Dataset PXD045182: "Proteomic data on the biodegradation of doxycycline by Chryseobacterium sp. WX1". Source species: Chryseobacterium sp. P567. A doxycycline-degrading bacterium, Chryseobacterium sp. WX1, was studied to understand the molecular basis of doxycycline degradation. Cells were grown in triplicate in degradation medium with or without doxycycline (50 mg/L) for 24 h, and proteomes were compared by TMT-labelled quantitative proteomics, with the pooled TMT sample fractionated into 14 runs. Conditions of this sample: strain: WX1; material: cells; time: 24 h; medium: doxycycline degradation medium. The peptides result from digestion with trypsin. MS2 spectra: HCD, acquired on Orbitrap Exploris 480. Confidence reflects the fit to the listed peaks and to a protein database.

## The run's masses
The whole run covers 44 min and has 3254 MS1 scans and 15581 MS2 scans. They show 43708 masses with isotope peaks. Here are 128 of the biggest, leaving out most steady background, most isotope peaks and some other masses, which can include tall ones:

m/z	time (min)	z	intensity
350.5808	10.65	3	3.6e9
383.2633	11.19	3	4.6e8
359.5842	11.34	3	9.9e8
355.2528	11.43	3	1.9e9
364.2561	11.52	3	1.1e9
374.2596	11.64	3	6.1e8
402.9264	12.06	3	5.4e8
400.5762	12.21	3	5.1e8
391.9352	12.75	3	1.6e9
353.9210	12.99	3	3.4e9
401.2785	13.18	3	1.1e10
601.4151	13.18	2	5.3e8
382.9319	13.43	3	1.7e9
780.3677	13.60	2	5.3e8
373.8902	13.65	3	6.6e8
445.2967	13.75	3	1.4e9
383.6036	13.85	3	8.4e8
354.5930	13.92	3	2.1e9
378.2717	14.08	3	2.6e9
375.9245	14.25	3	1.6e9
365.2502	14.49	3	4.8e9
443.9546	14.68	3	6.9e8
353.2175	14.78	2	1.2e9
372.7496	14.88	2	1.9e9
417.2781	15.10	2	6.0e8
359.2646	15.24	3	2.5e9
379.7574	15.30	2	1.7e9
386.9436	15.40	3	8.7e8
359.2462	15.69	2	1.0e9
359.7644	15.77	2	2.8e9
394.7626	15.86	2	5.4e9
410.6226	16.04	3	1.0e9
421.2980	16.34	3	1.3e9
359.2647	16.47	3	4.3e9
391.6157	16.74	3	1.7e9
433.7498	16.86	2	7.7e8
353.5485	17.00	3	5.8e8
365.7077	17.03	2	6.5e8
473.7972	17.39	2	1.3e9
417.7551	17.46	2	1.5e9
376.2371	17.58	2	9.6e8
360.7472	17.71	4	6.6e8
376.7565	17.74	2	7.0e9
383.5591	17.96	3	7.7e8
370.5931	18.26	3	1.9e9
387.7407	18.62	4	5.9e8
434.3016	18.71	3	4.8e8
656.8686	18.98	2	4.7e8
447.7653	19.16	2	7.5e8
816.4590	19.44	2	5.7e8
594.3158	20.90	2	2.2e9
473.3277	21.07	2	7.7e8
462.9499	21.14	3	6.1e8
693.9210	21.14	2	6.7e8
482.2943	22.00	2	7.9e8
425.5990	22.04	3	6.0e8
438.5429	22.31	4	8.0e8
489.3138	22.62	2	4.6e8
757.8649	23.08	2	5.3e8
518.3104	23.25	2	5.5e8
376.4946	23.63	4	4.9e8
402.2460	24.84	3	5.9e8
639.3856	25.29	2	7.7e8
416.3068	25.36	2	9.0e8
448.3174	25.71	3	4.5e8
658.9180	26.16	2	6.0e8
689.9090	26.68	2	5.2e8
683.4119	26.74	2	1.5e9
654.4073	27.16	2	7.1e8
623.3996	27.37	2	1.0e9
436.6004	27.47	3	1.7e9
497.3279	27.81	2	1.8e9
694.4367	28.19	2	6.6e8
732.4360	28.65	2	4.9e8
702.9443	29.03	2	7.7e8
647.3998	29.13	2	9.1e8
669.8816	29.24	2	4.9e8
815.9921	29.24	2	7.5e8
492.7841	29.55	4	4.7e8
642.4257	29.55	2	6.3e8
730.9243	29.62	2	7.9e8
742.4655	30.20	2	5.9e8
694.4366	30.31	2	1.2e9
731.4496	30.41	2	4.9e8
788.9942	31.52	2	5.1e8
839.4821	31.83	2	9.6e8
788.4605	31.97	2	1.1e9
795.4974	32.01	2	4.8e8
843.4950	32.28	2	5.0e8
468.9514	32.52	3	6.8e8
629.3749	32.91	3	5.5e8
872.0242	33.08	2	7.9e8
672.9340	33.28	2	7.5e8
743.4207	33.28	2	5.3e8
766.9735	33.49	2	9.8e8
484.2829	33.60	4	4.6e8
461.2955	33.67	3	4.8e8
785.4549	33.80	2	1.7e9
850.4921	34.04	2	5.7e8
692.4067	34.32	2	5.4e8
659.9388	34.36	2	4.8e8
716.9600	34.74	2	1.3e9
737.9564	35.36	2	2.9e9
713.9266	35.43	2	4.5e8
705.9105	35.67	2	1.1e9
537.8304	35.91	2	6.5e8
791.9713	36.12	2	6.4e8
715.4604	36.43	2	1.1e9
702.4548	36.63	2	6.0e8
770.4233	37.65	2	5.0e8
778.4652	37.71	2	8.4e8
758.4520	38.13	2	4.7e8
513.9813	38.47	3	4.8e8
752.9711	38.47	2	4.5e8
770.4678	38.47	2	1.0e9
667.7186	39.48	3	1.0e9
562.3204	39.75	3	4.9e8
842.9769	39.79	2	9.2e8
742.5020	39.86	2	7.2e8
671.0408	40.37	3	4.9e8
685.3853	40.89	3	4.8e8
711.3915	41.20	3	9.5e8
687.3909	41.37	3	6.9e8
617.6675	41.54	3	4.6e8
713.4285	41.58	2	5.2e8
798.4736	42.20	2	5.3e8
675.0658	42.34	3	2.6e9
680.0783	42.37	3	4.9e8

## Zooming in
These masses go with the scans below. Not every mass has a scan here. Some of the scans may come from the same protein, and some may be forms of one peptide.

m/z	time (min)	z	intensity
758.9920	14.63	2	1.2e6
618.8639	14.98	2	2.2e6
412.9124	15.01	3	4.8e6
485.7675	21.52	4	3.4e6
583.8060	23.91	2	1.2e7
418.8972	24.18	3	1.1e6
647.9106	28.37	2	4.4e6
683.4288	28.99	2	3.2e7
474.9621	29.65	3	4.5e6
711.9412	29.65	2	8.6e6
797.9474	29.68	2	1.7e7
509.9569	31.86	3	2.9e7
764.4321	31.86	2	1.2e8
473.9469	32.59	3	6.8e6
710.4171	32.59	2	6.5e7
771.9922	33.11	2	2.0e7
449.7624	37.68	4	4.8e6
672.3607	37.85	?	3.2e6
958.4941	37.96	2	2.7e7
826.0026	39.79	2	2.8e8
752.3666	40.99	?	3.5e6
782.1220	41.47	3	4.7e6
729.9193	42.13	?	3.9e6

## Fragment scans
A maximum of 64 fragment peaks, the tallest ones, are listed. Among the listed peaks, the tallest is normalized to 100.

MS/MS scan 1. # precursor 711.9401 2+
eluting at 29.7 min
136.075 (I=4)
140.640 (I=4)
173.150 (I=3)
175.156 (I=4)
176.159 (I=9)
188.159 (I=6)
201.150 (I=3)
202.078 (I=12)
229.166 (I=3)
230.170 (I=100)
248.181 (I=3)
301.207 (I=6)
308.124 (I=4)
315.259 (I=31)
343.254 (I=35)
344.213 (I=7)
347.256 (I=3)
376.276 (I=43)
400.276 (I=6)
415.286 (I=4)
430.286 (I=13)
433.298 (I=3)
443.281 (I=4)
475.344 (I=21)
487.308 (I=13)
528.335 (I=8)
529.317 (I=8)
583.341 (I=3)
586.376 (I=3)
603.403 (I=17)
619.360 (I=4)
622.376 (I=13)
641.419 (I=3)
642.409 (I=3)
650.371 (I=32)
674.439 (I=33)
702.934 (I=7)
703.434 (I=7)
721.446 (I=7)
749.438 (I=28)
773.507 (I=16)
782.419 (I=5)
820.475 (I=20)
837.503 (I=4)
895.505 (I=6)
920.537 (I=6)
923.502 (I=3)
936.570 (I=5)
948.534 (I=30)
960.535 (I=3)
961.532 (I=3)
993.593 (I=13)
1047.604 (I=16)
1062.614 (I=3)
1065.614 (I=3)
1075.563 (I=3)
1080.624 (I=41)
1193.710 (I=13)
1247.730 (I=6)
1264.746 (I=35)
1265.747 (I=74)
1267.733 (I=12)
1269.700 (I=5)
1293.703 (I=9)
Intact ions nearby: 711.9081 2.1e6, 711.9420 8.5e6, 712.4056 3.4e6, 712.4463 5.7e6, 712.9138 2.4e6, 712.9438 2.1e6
Proposed peptide: [+229.1629]-ISGYVAQVK[+229.1629]
ID confidence: almost certain
Runners-up: n/a
Interpreted peaks:
136.08,Y immonium
230.17,cleaved tag
308.12,internal SGY
315.26,a1
343.25,b1
376.28,y1
430.29,b2
475.34,y2
487.31,b3
586.38,y3-NH3
603.40,y3
622.38,a4
650.37,b4
674.44,y4
702.93,prec-H2O^2
703.43,prec-H2O^2 isotope
721.45,a5
749.44,b5
773.51,y5
820.48,b6
920.54,a7
936.57,y6
948.53,b7
993.59,y7
1047.60,b8
1062.61,y8-H2O
1080.62,y8

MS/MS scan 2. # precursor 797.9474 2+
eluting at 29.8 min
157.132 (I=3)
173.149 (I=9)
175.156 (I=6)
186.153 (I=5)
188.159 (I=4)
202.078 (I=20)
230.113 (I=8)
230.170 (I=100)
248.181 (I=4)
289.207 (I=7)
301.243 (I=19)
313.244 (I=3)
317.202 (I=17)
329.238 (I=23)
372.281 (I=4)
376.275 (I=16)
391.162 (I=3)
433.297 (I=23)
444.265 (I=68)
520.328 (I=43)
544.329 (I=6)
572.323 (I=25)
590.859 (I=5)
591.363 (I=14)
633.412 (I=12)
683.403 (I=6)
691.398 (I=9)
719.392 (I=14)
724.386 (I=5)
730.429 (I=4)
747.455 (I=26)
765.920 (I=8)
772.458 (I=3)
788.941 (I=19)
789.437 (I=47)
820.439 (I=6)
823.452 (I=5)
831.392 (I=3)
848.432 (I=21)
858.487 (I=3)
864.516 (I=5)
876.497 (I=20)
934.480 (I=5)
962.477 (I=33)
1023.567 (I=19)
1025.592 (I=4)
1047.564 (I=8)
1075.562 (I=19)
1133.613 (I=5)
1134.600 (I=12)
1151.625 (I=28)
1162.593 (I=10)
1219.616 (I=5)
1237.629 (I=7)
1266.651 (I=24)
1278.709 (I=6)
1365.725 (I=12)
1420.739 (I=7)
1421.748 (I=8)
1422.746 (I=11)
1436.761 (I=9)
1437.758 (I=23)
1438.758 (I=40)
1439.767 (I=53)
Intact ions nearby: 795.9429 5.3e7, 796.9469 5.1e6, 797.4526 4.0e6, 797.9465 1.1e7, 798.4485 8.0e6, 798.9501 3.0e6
Proposed peptide: [+229.1629]-VDQFENISGK[+229.1629]
ID confidence: almost certain
Runners-up: n/a
Interpreted peaks:
230.17,cleaved tag
301.24,a1
329.24,b1
376.28,y1
391.16,internal DQF
433.30,y2
444.27,b2
520.33,y3
544.33,a3
572.32,b3
633.41,y4
691.40,a4
719.39,b4
730.43,y5-NH3
747.46,y5
788.94,prec-H2O^2
789.44,prec-NH3^2
820.44,a5
848.43,b5
858.49,y6-H2O
876.50,y6
934.48,a6
962.48,b6
1023.57,y7
1047.56,a7
1075.56,b7
1133.61,y8-H2O
1134.60,y8-NH3
1151.63,y8
1162.59,b8
1219.62,b9
1266.65,y9

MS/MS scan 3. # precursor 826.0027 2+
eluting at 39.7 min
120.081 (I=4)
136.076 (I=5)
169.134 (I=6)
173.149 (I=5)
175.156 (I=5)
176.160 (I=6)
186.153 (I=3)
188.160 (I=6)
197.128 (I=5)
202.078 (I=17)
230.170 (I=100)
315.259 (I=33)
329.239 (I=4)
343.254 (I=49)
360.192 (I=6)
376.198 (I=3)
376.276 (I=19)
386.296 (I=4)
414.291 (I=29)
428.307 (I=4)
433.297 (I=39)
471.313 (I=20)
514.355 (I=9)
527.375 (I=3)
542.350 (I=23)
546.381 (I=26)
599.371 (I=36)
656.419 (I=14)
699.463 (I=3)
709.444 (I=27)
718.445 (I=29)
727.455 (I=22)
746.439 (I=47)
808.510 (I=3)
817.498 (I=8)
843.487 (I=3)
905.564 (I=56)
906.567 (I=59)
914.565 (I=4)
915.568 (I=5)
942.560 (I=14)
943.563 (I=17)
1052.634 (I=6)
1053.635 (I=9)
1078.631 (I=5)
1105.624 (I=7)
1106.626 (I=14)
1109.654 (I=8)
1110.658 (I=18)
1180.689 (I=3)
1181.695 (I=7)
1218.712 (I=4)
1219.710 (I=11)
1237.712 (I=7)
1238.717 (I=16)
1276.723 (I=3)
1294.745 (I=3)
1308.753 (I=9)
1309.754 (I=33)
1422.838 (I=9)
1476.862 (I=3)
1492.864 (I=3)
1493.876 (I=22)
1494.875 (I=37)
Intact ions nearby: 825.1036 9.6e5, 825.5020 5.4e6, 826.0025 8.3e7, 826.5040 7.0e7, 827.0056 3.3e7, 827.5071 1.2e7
Proposed peptide: [+229.1629]-IAGAGFPVYLGK[+229.1629]
ID confidence: almost certain
Runners-up: n/a
Interpreted peaks:
120.08,F immonium
136.08,Y immonium
169.13,internal PV-CO
197.13,internal PV
230.17,cleaved tag
315.26,a1
343.25,b1
360.19,internal PVY
376.28,y1
386.30,a2
414.29,b2
433.30,y2
471.31,b3
514.36,a4
542.35,b4
546.38,y3
599.37,b5
709.44,y4
718.45,a6
746.44,b6
808.51,y5
843.49,b7
905.56,y6
906.57,y6 isotope
914.57,a8
915.57,a8 isotope
942.56,b8
1052.63,y7
1105.62,b9
1109.65,y8
1180.69,y9
1218.71,b10
1237.71,y10
1308.75,y11

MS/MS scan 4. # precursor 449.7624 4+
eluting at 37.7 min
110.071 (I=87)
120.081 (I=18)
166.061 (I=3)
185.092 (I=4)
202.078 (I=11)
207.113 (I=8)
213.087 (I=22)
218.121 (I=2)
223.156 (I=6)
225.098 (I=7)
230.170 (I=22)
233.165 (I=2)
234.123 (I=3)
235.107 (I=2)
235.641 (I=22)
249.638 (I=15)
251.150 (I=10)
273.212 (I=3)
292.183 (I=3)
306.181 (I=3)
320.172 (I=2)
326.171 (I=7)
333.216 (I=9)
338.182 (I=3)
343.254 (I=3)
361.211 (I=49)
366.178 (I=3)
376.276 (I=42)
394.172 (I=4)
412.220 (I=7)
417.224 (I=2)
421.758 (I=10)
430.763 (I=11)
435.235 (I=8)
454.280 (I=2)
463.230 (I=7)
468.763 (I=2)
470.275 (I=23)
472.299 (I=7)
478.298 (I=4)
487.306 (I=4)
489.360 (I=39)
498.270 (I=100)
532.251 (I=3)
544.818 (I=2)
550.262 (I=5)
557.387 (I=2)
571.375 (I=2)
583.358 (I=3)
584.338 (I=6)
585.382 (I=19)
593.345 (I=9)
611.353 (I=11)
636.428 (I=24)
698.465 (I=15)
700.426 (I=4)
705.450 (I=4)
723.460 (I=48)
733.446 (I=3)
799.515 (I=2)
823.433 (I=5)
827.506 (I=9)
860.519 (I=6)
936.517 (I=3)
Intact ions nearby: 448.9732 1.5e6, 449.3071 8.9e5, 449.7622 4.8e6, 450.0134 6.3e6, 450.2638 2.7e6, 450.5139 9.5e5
Proposed peptide: [+229.1629]-MHIPDLHSFLK[+229.1629]
ID confidence: almost certain
Runners-up: n/a
Interpreted peaks:
110.07,H immonium
120.08,F immonium
185.09,internal PD-CO
207.11,internal SF-CO
213.09,internal PD
223.16,internal HI-CO
225.10,internal HS
230.17,cleaved tag
235.11,internal SF
249.64,b2^2
251.15,internal HI
306.18,b3^2
320.17,internal LHS-H2O
326.17,internal IPD
333.22,a1
338.18,internal LHS
361.21,b1
366.18,internal DLH
376.28,y1
412.22,b5^2
421.76,y5-H2O^2
430.76,y5^2
463.23,internal HIPD
468.76,b6^2
470.28,a2
478.30,y6-H2O^2
487.31,y6^2
489.36,y2
498.27,b2
544.82,y7^2
550.26,internal PDLHS
583.36,a3
584.34,y8-H2O^2
593.35,y8^2
611.35,b3
636.43,y3
705.45,y4-H2O
723.46,y4
823.43,b5
860.52,y5
936.52,b6

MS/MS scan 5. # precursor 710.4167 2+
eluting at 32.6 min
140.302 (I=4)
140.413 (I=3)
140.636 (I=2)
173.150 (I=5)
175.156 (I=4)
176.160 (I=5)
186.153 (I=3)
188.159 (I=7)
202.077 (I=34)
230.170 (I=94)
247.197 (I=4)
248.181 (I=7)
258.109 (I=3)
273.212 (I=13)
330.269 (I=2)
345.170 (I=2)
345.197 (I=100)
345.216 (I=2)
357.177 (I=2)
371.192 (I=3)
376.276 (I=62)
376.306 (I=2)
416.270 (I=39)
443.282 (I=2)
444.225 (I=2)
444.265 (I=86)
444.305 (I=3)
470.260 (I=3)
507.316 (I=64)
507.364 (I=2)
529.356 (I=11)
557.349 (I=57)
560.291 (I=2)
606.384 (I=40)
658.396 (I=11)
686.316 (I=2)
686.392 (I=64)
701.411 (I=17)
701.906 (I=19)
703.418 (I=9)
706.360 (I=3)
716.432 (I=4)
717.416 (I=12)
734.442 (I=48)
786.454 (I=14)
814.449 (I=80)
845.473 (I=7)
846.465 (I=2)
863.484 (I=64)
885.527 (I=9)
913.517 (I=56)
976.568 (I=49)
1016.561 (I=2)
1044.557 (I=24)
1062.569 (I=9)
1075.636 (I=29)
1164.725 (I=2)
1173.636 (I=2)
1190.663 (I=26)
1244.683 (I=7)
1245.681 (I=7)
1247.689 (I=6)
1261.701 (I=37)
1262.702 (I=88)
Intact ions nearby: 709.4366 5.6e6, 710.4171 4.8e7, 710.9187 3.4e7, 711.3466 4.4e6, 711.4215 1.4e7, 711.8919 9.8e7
Proposed peptide: [+229.1629]-DVIEQVMK[+229.1629]
ID confidence: almost certain
Runners-up: n/a
Interpreted peaks:
230.17,cleaved tag
258.11,internal EQ
345.20,b1
357.18,internal EQV
371.19,internal IEQ
376.28,y1
416.27,a2
444.27,b2
470.26,internal VIEQ
507.32,y2
529.36,a3
557.35,b3
606.38,y3
658.40,a4
686.39,b4
701.41,prec-H2O^2
701.91,prec-NH3^2
716.43,y4-H2O
717.42,y4-NH3
734.44,y4
786.45,a5
814.45,b5
845.47,y5-H2O
846.47,y5-NH3
863.48,y5
885.53,a6
913.52,b6
976.57,y6
1016.56,a7
1044.56,b7
1075.64,y7

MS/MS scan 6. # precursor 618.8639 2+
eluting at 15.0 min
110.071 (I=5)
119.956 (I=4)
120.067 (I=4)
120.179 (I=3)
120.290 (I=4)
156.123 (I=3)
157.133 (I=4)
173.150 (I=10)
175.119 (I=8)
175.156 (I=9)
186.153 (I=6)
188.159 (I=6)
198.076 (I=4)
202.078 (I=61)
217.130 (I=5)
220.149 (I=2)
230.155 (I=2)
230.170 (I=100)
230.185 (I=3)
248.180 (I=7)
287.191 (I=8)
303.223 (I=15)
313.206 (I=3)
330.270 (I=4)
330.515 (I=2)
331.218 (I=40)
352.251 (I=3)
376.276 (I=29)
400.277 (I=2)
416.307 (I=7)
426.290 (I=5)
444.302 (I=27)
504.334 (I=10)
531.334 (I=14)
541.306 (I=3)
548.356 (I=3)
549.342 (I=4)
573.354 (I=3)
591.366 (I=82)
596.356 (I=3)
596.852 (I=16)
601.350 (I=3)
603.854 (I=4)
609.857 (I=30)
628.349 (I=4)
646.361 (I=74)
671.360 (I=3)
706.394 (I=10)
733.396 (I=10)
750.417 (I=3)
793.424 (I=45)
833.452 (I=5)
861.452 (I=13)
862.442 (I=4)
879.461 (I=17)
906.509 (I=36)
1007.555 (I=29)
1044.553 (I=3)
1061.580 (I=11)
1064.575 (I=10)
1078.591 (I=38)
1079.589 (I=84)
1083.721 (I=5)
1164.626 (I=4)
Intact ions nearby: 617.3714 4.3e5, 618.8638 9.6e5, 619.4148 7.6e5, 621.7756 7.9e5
Proposed peptide: [+229.1629]-TISDSQK[+229.1629]
ID confidence: highly likely
Runners-up: n/a
Interpreted peaks:
230.17,cleaved tag
303.22,a1
331.22,b1
376.28,y1
416.31,a2
426.29,b2-H2O
444.30,b2
504.33,y2
531.33,b3
573.35,y3-H2O
591.37,y3
609.86,prec-H2O^2
628.35,b4-H2O
646.36,b4
706.39,y4
733.40,b5
793.42,y5
833.45,a6
861.45,b6
906.51,y6

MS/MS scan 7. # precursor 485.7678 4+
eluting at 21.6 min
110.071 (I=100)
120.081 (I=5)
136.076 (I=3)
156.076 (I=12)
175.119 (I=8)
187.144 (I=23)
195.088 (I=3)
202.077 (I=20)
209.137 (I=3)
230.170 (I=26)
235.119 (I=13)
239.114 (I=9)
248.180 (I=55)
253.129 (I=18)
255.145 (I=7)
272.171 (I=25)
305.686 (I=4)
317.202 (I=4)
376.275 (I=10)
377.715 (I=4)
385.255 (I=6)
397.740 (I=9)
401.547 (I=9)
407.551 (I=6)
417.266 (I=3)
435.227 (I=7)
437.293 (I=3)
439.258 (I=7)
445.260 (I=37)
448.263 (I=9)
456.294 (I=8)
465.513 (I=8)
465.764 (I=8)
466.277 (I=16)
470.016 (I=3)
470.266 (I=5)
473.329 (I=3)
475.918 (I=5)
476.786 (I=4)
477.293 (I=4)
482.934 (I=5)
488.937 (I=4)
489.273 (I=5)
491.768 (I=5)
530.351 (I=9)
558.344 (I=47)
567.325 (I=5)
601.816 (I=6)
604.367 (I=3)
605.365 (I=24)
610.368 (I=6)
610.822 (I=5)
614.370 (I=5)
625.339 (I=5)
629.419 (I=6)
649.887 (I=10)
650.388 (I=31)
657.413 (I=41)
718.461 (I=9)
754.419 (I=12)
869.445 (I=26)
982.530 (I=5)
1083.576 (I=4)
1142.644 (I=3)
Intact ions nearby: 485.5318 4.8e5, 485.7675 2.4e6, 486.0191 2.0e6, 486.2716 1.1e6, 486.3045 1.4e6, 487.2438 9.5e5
Proposed peptide: [+229.1629]-SQLVHTLNGSAM[+15.9949]ALPR
ID confidence: almost certain
Runners-up: n/a
Interpreted peaks:
110.07,H immonium
175.12,y1
230.17,cleaved tag
239.11,internal HT
255.15,y2-NH3
272.17,y2
317.20,b1
385.26,y3
397.74,b5^2
417.27,a2
445.26,b2
448.26,b6^2
456.29,y4
530.35,a3
558.34,b3
610.37,y6-CH4SO
625.34,b10-NH3^2
629.42,a4
657.41,b4
754.42,y8-CH4SO

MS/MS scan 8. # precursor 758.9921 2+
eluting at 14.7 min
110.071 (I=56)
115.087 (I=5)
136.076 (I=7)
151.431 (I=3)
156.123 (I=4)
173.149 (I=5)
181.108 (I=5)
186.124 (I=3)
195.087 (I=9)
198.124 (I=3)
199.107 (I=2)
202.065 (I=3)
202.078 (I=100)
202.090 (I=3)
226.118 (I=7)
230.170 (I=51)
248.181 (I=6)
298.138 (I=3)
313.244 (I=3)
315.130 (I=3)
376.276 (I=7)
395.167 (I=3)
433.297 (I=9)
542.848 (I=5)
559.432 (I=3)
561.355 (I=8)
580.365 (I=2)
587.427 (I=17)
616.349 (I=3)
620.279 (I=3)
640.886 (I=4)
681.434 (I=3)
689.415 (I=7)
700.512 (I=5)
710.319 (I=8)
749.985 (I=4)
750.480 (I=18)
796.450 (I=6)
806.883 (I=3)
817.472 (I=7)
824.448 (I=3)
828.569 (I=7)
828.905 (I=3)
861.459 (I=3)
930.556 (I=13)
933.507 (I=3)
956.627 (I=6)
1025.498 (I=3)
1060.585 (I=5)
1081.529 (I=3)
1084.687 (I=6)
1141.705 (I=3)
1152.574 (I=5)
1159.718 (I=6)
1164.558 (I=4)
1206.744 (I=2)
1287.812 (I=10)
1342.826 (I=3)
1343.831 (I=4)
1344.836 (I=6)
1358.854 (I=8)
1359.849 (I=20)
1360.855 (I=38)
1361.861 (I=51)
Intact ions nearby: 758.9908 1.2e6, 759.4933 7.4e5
Proposed peptide: [+229.1629]-K[+229.1629]LQQQGK[+229.1629]
ID confidence: almost certain
Runners-up: n/a
Interpreted peaks:
230.17,cleaved tag
376.28,y1
433.30,y2
542.85,b5^2
559.43,a1
561.36,y3
587.43,b1
689.42,y4
700.51,b2
749.99,prec-H2O^2
750.48,prec-NH3^2
817.47,y5
828.57,b3
930.56,y6
956.63,b4
1084.69,b5
1141.71,b6

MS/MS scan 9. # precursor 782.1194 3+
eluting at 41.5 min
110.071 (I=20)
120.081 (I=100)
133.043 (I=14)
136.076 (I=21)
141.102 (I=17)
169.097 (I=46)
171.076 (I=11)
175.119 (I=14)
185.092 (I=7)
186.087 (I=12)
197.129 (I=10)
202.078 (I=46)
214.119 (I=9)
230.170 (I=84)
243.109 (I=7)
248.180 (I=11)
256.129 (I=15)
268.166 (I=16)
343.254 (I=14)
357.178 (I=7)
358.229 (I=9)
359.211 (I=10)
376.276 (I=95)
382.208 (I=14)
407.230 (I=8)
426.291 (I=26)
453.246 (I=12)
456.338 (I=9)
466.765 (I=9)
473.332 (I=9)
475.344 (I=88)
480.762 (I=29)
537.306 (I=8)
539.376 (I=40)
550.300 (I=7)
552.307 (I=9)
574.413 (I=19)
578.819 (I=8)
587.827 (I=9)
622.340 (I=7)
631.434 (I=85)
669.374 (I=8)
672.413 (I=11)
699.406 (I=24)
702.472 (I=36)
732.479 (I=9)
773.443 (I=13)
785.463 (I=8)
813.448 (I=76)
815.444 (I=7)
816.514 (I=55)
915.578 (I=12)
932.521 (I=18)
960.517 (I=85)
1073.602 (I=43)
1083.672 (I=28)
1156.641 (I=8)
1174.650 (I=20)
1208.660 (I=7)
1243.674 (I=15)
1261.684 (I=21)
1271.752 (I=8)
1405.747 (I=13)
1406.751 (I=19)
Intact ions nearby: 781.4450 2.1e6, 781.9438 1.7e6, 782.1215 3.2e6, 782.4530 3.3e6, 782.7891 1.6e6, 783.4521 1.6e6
Proposed peptide: [+229.1629]-PVLC[+57.0215]NFITSPAVNAGVVK[+229.1629]
ID confidence: almost certain
Runners-up: n/a
Interpreted peaks:
120.08,F immonium
133.04,C(cam) immonium
141.10,internal PA-CO
169.10,internal PA
185.09,internal SP
186.09,internal NA
214.12,internal VN
230.17,cleaved tag
243.11,internal NAG
256.13,internal SPA
268.17,internal PAV
357.18,internal TSPA
376.28,y1
382.21,internal PAVN
426.29,b2
453.25,internal PAVNA
475.34,y2
539.38,b3
574.41,y3
631.43,y4
699.41,b4
702.47,y5
813.45,b5
816.51,y6
915.58,y7
932.52,a6
960.52,b6
1073.60,b7
1083.67,y9
1156.64,b8-H2O
1174.65,b8
1243.67,b9-H2O
1261.68,b9
1271.75,y11

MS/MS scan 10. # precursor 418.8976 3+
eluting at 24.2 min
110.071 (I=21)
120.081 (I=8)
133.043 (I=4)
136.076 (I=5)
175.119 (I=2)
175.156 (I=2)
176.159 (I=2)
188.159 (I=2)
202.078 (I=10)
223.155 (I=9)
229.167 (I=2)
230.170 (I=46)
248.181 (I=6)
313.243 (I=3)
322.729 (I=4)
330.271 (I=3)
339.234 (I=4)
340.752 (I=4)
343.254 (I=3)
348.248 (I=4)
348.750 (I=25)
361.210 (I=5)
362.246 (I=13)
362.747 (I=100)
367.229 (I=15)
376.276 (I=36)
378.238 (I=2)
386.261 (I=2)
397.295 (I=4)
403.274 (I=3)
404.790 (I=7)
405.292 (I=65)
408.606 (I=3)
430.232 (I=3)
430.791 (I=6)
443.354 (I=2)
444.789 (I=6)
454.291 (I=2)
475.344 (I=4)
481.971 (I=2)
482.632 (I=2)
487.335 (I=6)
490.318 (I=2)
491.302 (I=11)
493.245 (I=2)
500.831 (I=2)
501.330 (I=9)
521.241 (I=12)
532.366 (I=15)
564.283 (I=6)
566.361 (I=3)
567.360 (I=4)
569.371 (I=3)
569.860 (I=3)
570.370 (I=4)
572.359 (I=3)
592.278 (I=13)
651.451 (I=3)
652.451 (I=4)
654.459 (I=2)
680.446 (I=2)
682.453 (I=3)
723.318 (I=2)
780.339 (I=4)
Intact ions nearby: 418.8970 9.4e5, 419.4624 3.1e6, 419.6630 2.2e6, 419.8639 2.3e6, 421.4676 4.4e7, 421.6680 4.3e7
Proposed peptide: [+229.1629]-MC[+57.0215]AMGVK[+229.1629]
ID confidence: highly likely
Runners-up: n/a
Interpreted peaks:
133.04,C(cam) immonium
230.17,cleaved tag
361.21,b1
376.28,y1
475.34,y2
493.25,a2
521.24,b2
532.37,y3
564.28,a3
592.28,b3
723.32,b4
780.34,b5

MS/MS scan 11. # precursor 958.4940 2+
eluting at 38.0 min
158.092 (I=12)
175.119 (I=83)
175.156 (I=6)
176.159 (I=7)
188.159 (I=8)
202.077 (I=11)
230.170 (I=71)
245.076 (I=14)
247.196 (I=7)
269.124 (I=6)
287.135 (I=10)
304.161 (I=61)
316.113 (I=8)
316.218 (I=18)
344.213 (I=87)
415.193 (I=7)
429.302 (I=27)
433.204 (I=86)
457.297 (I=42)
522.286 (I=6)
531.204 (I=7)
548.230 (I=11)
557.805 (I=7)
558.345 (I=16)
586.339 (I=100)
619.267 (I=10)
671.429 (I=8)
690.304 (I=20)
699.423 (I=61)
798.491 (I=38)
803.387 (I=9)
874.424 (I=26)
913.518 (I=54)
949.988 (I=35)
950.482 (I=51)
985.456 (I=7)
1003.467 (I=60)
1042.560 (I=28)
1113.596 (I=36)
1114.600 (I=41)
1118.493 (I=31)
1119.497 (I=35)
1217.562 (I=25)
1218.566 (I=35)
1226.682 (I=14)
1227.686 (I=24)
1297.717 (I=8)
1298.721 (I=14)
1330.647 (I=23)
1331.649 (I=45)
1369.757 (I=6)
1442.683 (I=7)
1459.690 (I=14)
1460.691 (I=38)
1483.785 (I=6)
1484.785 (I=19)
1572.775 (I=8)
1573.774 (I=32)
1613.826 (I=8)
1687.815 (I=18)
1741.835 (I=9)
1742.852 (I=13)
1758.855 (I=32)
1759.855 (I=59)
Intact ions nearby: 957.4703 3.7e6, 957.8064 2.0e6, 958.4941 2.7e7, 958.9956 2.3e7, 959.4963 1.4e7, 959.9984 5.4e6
Proposed peptide: no reliable match

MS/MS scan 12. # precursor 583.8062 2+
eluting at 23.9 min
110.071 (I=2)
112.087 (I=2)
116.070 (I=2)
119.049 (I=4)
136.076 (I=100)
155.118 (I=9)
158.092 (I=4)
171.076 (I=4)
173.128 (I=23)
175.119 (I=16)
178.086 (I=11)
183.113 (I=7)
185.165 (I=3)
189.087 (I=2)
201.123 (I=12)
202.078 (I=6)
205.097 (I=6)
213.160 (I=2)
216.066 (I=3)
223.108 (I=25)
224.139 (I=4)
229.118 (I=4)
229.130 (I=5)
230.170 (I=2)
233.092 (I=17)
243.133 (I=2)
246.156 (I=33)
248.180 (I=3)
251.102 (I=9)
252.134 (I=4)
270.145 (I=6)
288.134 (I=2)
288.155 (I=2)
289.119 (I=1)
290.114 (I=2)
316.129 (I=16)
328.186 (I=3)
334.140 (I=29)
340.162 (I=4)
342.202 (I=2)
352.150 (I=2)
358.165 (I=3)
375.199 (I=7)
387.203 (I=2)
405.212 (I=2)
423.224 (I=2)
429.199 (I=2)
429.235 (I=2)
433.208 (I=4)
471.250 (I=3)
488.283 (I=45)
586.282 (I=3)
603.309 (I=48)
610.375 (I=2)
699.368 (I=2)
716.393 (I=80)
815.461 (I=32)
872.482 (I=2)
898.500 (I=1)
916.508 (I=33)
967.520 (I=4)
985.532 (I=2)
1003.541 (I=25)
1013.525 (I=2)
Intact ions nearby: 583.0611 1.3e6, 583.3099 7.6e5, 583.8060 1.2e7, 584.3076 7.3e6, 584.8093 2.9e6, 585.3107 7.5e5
Proposed peptide: YSTVIDIEAR
ID confidence: almost certain
Runners-up: n/a
Interpreted peaks:
112.09,R-NH3 immonium
136.08,Y immonium
158.09,y1-NH3
171.08,internal ST-H2O
173.13,internal TV-CO
175.12,y1
183.11,internal TV-H2O
185.17,internal VI-CO
189.09,internal ST
201.12,internal TV
213.16,internal VI
223.11,a2
229.12,internal ID
229.13,y2-NH3
233.09,b2-H2O
243.13,internal IE
246.16,y2
251.10,b2
270.15,internal STV-H2O
288.16,internal STV
328.19,internal VID
334.14,b3-H2O
342.20,internal IDI
352.15,b3
375.20,y3
429.20,internal DIEA
429.24,internal TVID
433.21,b4-H2O
488.28,y4
586.28,y5-NH3
603.31,y5
699.37,y6-NH3
716.39,y6
815.46,y7
898.50,y8-H2O
916.51,y8
985.53,y9-H2O
1003.54,y9

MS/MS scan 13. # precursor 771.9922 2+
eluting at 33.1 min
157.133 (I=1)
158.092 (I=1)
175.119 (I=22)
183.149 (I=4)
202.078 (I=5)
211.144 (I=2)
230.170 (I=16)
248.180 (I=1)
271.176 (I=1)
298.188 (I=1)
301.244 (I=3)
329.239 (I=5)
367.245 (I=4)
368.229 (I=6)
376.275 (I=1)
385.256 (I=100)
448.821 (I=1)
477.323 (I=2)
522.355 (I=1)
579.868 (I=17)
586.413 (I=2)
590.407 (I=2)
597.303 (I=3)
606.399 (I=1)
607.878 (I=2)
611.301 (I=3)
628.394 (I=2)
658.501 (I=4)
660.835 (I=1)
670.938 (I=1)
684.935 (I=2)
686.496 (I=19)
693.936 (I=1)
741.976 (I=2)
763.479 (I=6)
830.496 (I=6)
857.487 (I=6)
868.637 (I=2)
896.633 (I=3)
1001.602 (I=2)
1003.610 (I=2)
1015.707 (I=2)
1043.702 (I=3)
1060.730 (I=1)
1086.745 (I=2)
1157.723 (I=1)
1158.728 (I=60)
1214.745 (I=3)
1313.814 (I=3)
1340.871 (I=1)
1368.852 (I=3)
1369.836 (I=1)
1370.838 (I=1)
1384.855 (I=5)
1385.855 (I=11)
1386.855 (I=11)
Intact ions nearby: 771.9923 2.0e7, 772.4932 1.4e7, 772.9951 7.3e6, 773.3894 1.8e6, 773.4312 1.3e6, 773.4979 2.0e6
Proposed peptide: [+229.1629]-VK[+229.1629]PLFDPIR
ID confidence: almost certain
Runners-up: n/a
Interpreted peaks:
158.09,y1-NH3
175.12,y1
183.15,internal PL-CO
211.14,internal PL
230.17,cleaved tag
271.18,y2-NH3
301.24,a1
329.24,b1
367.25,y3-H2O
368.23,y3-NH3
385.26,y3
448.82,b4^2
522.36,b5^2
579.87,b6^2
607.88,y8^2
628.39,b7^2
658.50,a2
684.94,b8^2
686.50,b2
763.48,prec-NH3^2
857.49,y7
868.64,a4
896.63,b4
1015.71,a5
1043.70,b5
1158.73,b6
1214.75,y8

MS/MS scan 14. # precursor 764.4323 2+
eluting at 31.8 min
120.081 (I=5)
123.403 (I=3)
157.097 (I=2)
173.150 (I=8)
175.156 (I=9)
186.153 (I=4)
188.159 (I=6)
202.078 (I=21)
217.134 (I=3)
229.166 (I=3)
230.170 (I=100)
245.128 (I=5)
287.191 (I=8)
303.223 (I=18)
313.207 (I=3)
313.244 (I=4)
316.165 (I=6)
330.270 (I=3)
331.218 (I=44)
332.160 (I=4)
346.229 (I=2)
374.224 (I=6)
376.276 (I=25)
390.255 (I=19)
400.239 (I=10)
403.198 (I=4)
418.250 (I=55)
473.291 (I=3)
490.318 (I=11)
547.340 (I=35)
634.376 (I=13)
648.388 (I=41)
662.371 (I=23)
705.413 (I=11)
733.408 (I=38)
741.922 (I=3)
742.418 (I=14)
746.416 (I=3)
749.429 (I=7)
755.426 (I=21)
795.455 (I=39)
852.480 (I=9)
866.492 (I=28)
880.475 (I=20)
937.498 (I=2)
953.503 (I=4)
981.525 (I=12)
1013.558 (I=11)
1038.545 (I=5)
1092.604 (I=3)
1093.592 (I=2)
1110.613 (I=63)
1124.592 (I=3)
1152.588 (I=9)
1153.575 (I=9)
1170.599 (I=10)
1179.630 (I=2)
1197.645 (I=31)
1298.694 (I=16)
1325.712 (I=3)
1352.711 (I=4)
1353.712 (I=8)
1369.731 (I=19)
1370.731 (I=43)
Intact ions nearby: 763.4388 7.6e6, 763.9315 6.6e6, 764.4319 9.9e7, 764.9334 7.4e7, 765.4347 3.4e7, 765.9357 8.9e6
Proposed peptide: [+229.1629]-TSPFAFTGNK[+229.1629]
ID confidence: almost certain
Runners-up: n/a
Interpreted peaks:
120.08,F immonium
217.13,internal PF-CO
230.17,cleaved tag
245.13,internal PF
303.22,a1
316.17,internal PFA
331.22,b1
332.16,internal SPF
376.28,y1
390.26,a2
400.24,b2-H2O
403.20,internal SPFA
418.25,b2
473.29,y2-NH3
490.32,y2
547.34,y3
634.38,a4
648.39,y4
662.37,b4
705.41,a5
733.41,b5
755.43,prec-H2O^2
795.46,y5
852.48,a6
866.49,y6
880.48,b6
981.53,b7
1013.56,y7
1038.55,b8
1092.60,y8-H2O
1093.59,y8-NH3
1110.61,y8
1124.59,a9
1152.59,b9
1179.63,y9-H2O
1197.65,y9

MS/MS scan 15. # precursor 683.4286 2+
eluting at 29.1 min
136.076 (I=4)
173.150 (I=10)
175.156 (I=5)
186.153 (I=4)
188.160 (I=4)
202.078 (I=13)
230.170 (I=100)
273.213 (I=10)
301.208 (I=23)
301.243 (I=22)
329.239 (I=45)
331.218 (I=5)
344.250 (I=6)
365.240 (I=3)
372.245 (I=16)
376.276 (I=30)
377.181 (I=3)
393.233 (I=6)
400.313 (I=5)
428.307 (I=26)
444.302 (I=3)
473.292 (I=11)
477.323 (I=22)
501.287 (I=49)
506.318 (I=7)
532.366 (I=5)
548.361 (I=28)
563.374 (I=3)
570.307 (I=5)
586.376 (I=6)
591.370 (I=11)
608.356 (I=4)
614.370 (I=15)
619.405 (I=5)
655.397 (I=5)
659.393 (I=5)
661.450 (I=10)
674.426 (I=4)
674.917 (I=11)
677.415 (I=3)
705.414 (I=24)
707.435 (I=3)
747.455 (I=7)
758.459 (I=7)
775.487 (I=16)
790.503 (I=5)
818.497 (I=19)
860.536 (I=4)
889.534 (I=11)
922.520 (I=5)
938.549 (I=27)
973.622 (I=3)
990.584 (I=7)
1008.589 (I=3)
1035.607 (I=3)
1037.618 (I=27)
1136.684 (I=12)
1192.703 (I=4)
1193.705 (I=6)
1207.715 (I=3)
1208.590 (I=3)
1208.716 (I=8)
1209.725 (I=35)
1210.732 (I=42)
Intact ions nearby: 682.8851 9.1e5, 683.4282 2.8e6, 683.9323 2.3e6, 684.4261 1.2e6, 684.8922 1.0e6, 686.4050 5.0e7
Proposed peptide: [+229.1629]-VVYNIATK[+229.1629]
ID confidence: almost certain
Runners-up: n/a
Interpreted peaks:
136.08,Y immonium
230.17,cleaved tag
301.24,a1
329.24,b1
376.28,y1
377.18,internal VYN
400.31,a2
428.31,b2
477.32,y2
548.36,y3
563.37,a3
591.37,b3
661.45,y4
674.43,prec-H2O^2
674.92,prec-NH3^2
677.42,a4
705.41,b4
758.46,y5-NH3
775.49,y5
790.50,a5
818.50,b5
889.53,b6
938.55,y6
990.58,b7
1037.62,y7

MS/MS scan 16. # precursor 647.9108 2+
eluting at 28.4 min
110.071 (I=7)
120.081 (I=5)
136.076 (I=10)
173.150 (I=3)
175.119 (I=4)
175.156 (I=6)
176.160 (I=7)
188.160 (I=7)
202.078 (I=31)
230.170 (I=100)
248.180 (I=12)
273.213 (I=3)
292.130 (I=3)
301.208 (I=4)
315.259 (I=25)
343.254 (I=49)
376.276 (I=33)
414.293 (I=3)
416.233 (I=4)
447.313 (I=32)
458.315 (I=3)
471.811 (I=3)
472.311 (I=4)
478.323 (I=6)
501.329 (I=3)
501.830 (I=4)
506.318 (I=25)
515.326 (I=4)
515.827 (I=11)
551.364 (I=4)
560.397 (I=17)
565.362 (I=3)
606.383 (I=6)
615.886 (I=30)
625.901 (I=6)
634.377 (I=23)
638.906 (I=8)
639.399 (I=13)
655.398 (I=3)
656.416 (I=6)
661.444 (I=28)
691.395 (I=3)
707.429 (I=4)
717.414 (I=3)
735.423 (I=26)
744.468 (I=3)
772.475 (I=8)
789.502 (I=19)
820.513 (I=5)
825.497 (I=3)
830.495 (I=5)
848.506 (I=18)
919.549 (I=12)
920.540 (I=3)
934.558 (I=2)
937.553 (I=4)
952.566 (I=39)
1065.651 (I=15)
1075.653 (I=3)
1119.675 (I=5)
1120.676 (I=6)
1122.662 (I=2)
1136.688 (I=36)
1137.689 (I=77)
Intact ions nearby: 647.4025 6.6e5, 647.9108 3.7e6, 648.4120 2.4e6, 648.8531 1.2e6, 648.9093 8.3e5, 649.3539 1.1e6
Proposed peptide: EFK[+229.1629]TLAK[+229.1629]
ID confidence: highly likely
Runners-up: n/a
Interpreted peaks:
120.08,F immonium
230.17,cleaved tag
376.28,y1
447.31,y2
560.40,y3
606.38,a3
634.38,b3
638.91,prec-H2O^2
639.40,prec-NH3^2
661.44,y4
707.43,a4
717.41,b4-H2O
735.42,b4
820.51,a5
830.50,b5-H2O
848.51,b5
919.55,b6

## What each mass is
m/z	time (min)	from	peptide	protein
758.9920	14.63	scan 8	[+229.1629]-K[+229.1629]LQQQGK[+229.1629]	cadA
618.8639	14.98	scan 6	[+229.1629]-TISDSQK[+229.1629]	Glutamine synthetase type III (A0A411DRI2)
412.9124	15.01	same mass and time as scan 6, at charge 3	[+229.1629]-TISDSQK[+229.1629]	Glutamine synthetase type III (A0A411DRI2)
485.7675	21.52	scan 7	[+229.1629]-SQLVHTLNGSAM[+15.9949]ALPR	Serine--tRNA ligase (A0A411DP65)
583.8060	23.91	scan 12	YSTVIDIEAR	Glutamine synthetase type III (A0A411DRI2)
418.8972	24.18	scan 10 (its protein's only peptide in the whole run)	[+229.1629]-MC[+57.0215]AMGVK[+229.1629]	lipB (rests on one peptide)
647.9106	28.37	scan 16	EFK[+229.1629]TLAK[+229.1629]	Glutamine synthetase type III (A0A411DRI2)
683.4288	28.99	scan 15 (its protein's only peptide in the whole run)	[+229.1629]-VVYNIATK[+229.1629]	Glycosyltransferase (A0ABN7C957) (rests on one peptide)
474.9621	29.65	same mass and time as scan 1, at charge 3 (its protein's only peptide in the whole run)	[+229.1629]-ISGYVAQVK[+229.1629]	HlyD family secretion protein (A0A411DIT9) (rests on one peptide)
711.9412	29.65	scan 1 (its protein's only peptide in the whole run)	[+229.1629]-ISGYVAQVK[+229.1629]	HlyD family secretion protein (A0A411DIT9) (rests on one peptide)
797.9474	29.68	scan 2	[+229.1629]-VDQFENISGK[+229.1629]	cadA
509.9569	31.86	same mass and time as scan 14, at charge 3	[+229.1629]-TSPFAFTGNK[+229.1629]	Glutamine synthetase type III (A0A411DRI2)
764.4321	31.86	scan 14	[+229.1629]-TSPFAFTGNK[+229.1629]	Glutamine synthetase type III (A0A411DRI2)
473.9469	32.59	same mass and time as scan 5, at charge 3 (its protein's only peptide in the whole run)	[+229.1629]-DVIEQVMK[+229.1629]	3-deoxy-D-manno-octulosonate 8-phosphate phosphatase (A0A0N0IVJ8) (rests on one peptide)
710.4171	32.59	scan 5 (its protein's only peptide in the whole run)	[+229.1629]-DVIEQVMK[+229.1629]	3-deoxy-D-manno-octulosonate 8-phosphate phosphatase (A0A0N0IVJ8) (rests on one peptide)
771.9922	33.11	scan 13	[+229.1629]-VK[+229.1629]PLFDPIR	Glutamine synthetase type III (A0A411DRI2)
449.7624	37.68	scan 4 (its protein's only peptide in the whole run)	[+229.1629]-MHIPDLHSFLK[+229.1629]	Crp/Fnr family transcriptional regulator (A0A411DST3) (rests on one peptide)
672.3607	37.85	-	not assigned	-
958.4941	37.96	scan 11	not assigned	-
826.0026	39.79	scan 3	[+229.1629]-IAGAGFPVYLGK[+229.1629]	Serine--tRNA ligase (A0A411DP65)
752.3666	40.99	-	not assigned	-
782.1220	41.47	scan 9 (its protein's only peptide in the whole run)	[+229.1629]-PVLC[+57.0215]NFITSPAVNAGVVK[+229.1629]	TIGR02452 family protein (A0A411DU71) (rests on one peptide)
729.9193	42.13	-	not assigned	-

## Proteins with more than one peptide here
- Scans 2 and 8: 2 peptides of Cadmium-translocating P-type ATPase (cadA, A0A411DTI4, Chryseobacterium indologenes). These scans cover residues 699-708 and 827-833 of its 955 residues.
- Scans 3 and 7: 2 peptides of Serine--tRNA ligase (EU348_13285, A0A411DP65, Chryseobacterium indologenes). These scans cover residues 161-172 and 376-391 of its 422 residues.
- Scans 6, 12, 13, 14 and 16: 5 peptides of Glutamine synthetase type III (EU348_18090, A0A411DRI2, Chryseobacterium indologenes). These scans cover residues 463-472, 598-607, 643-649, 681-687 and 696-704 of its 731 residues.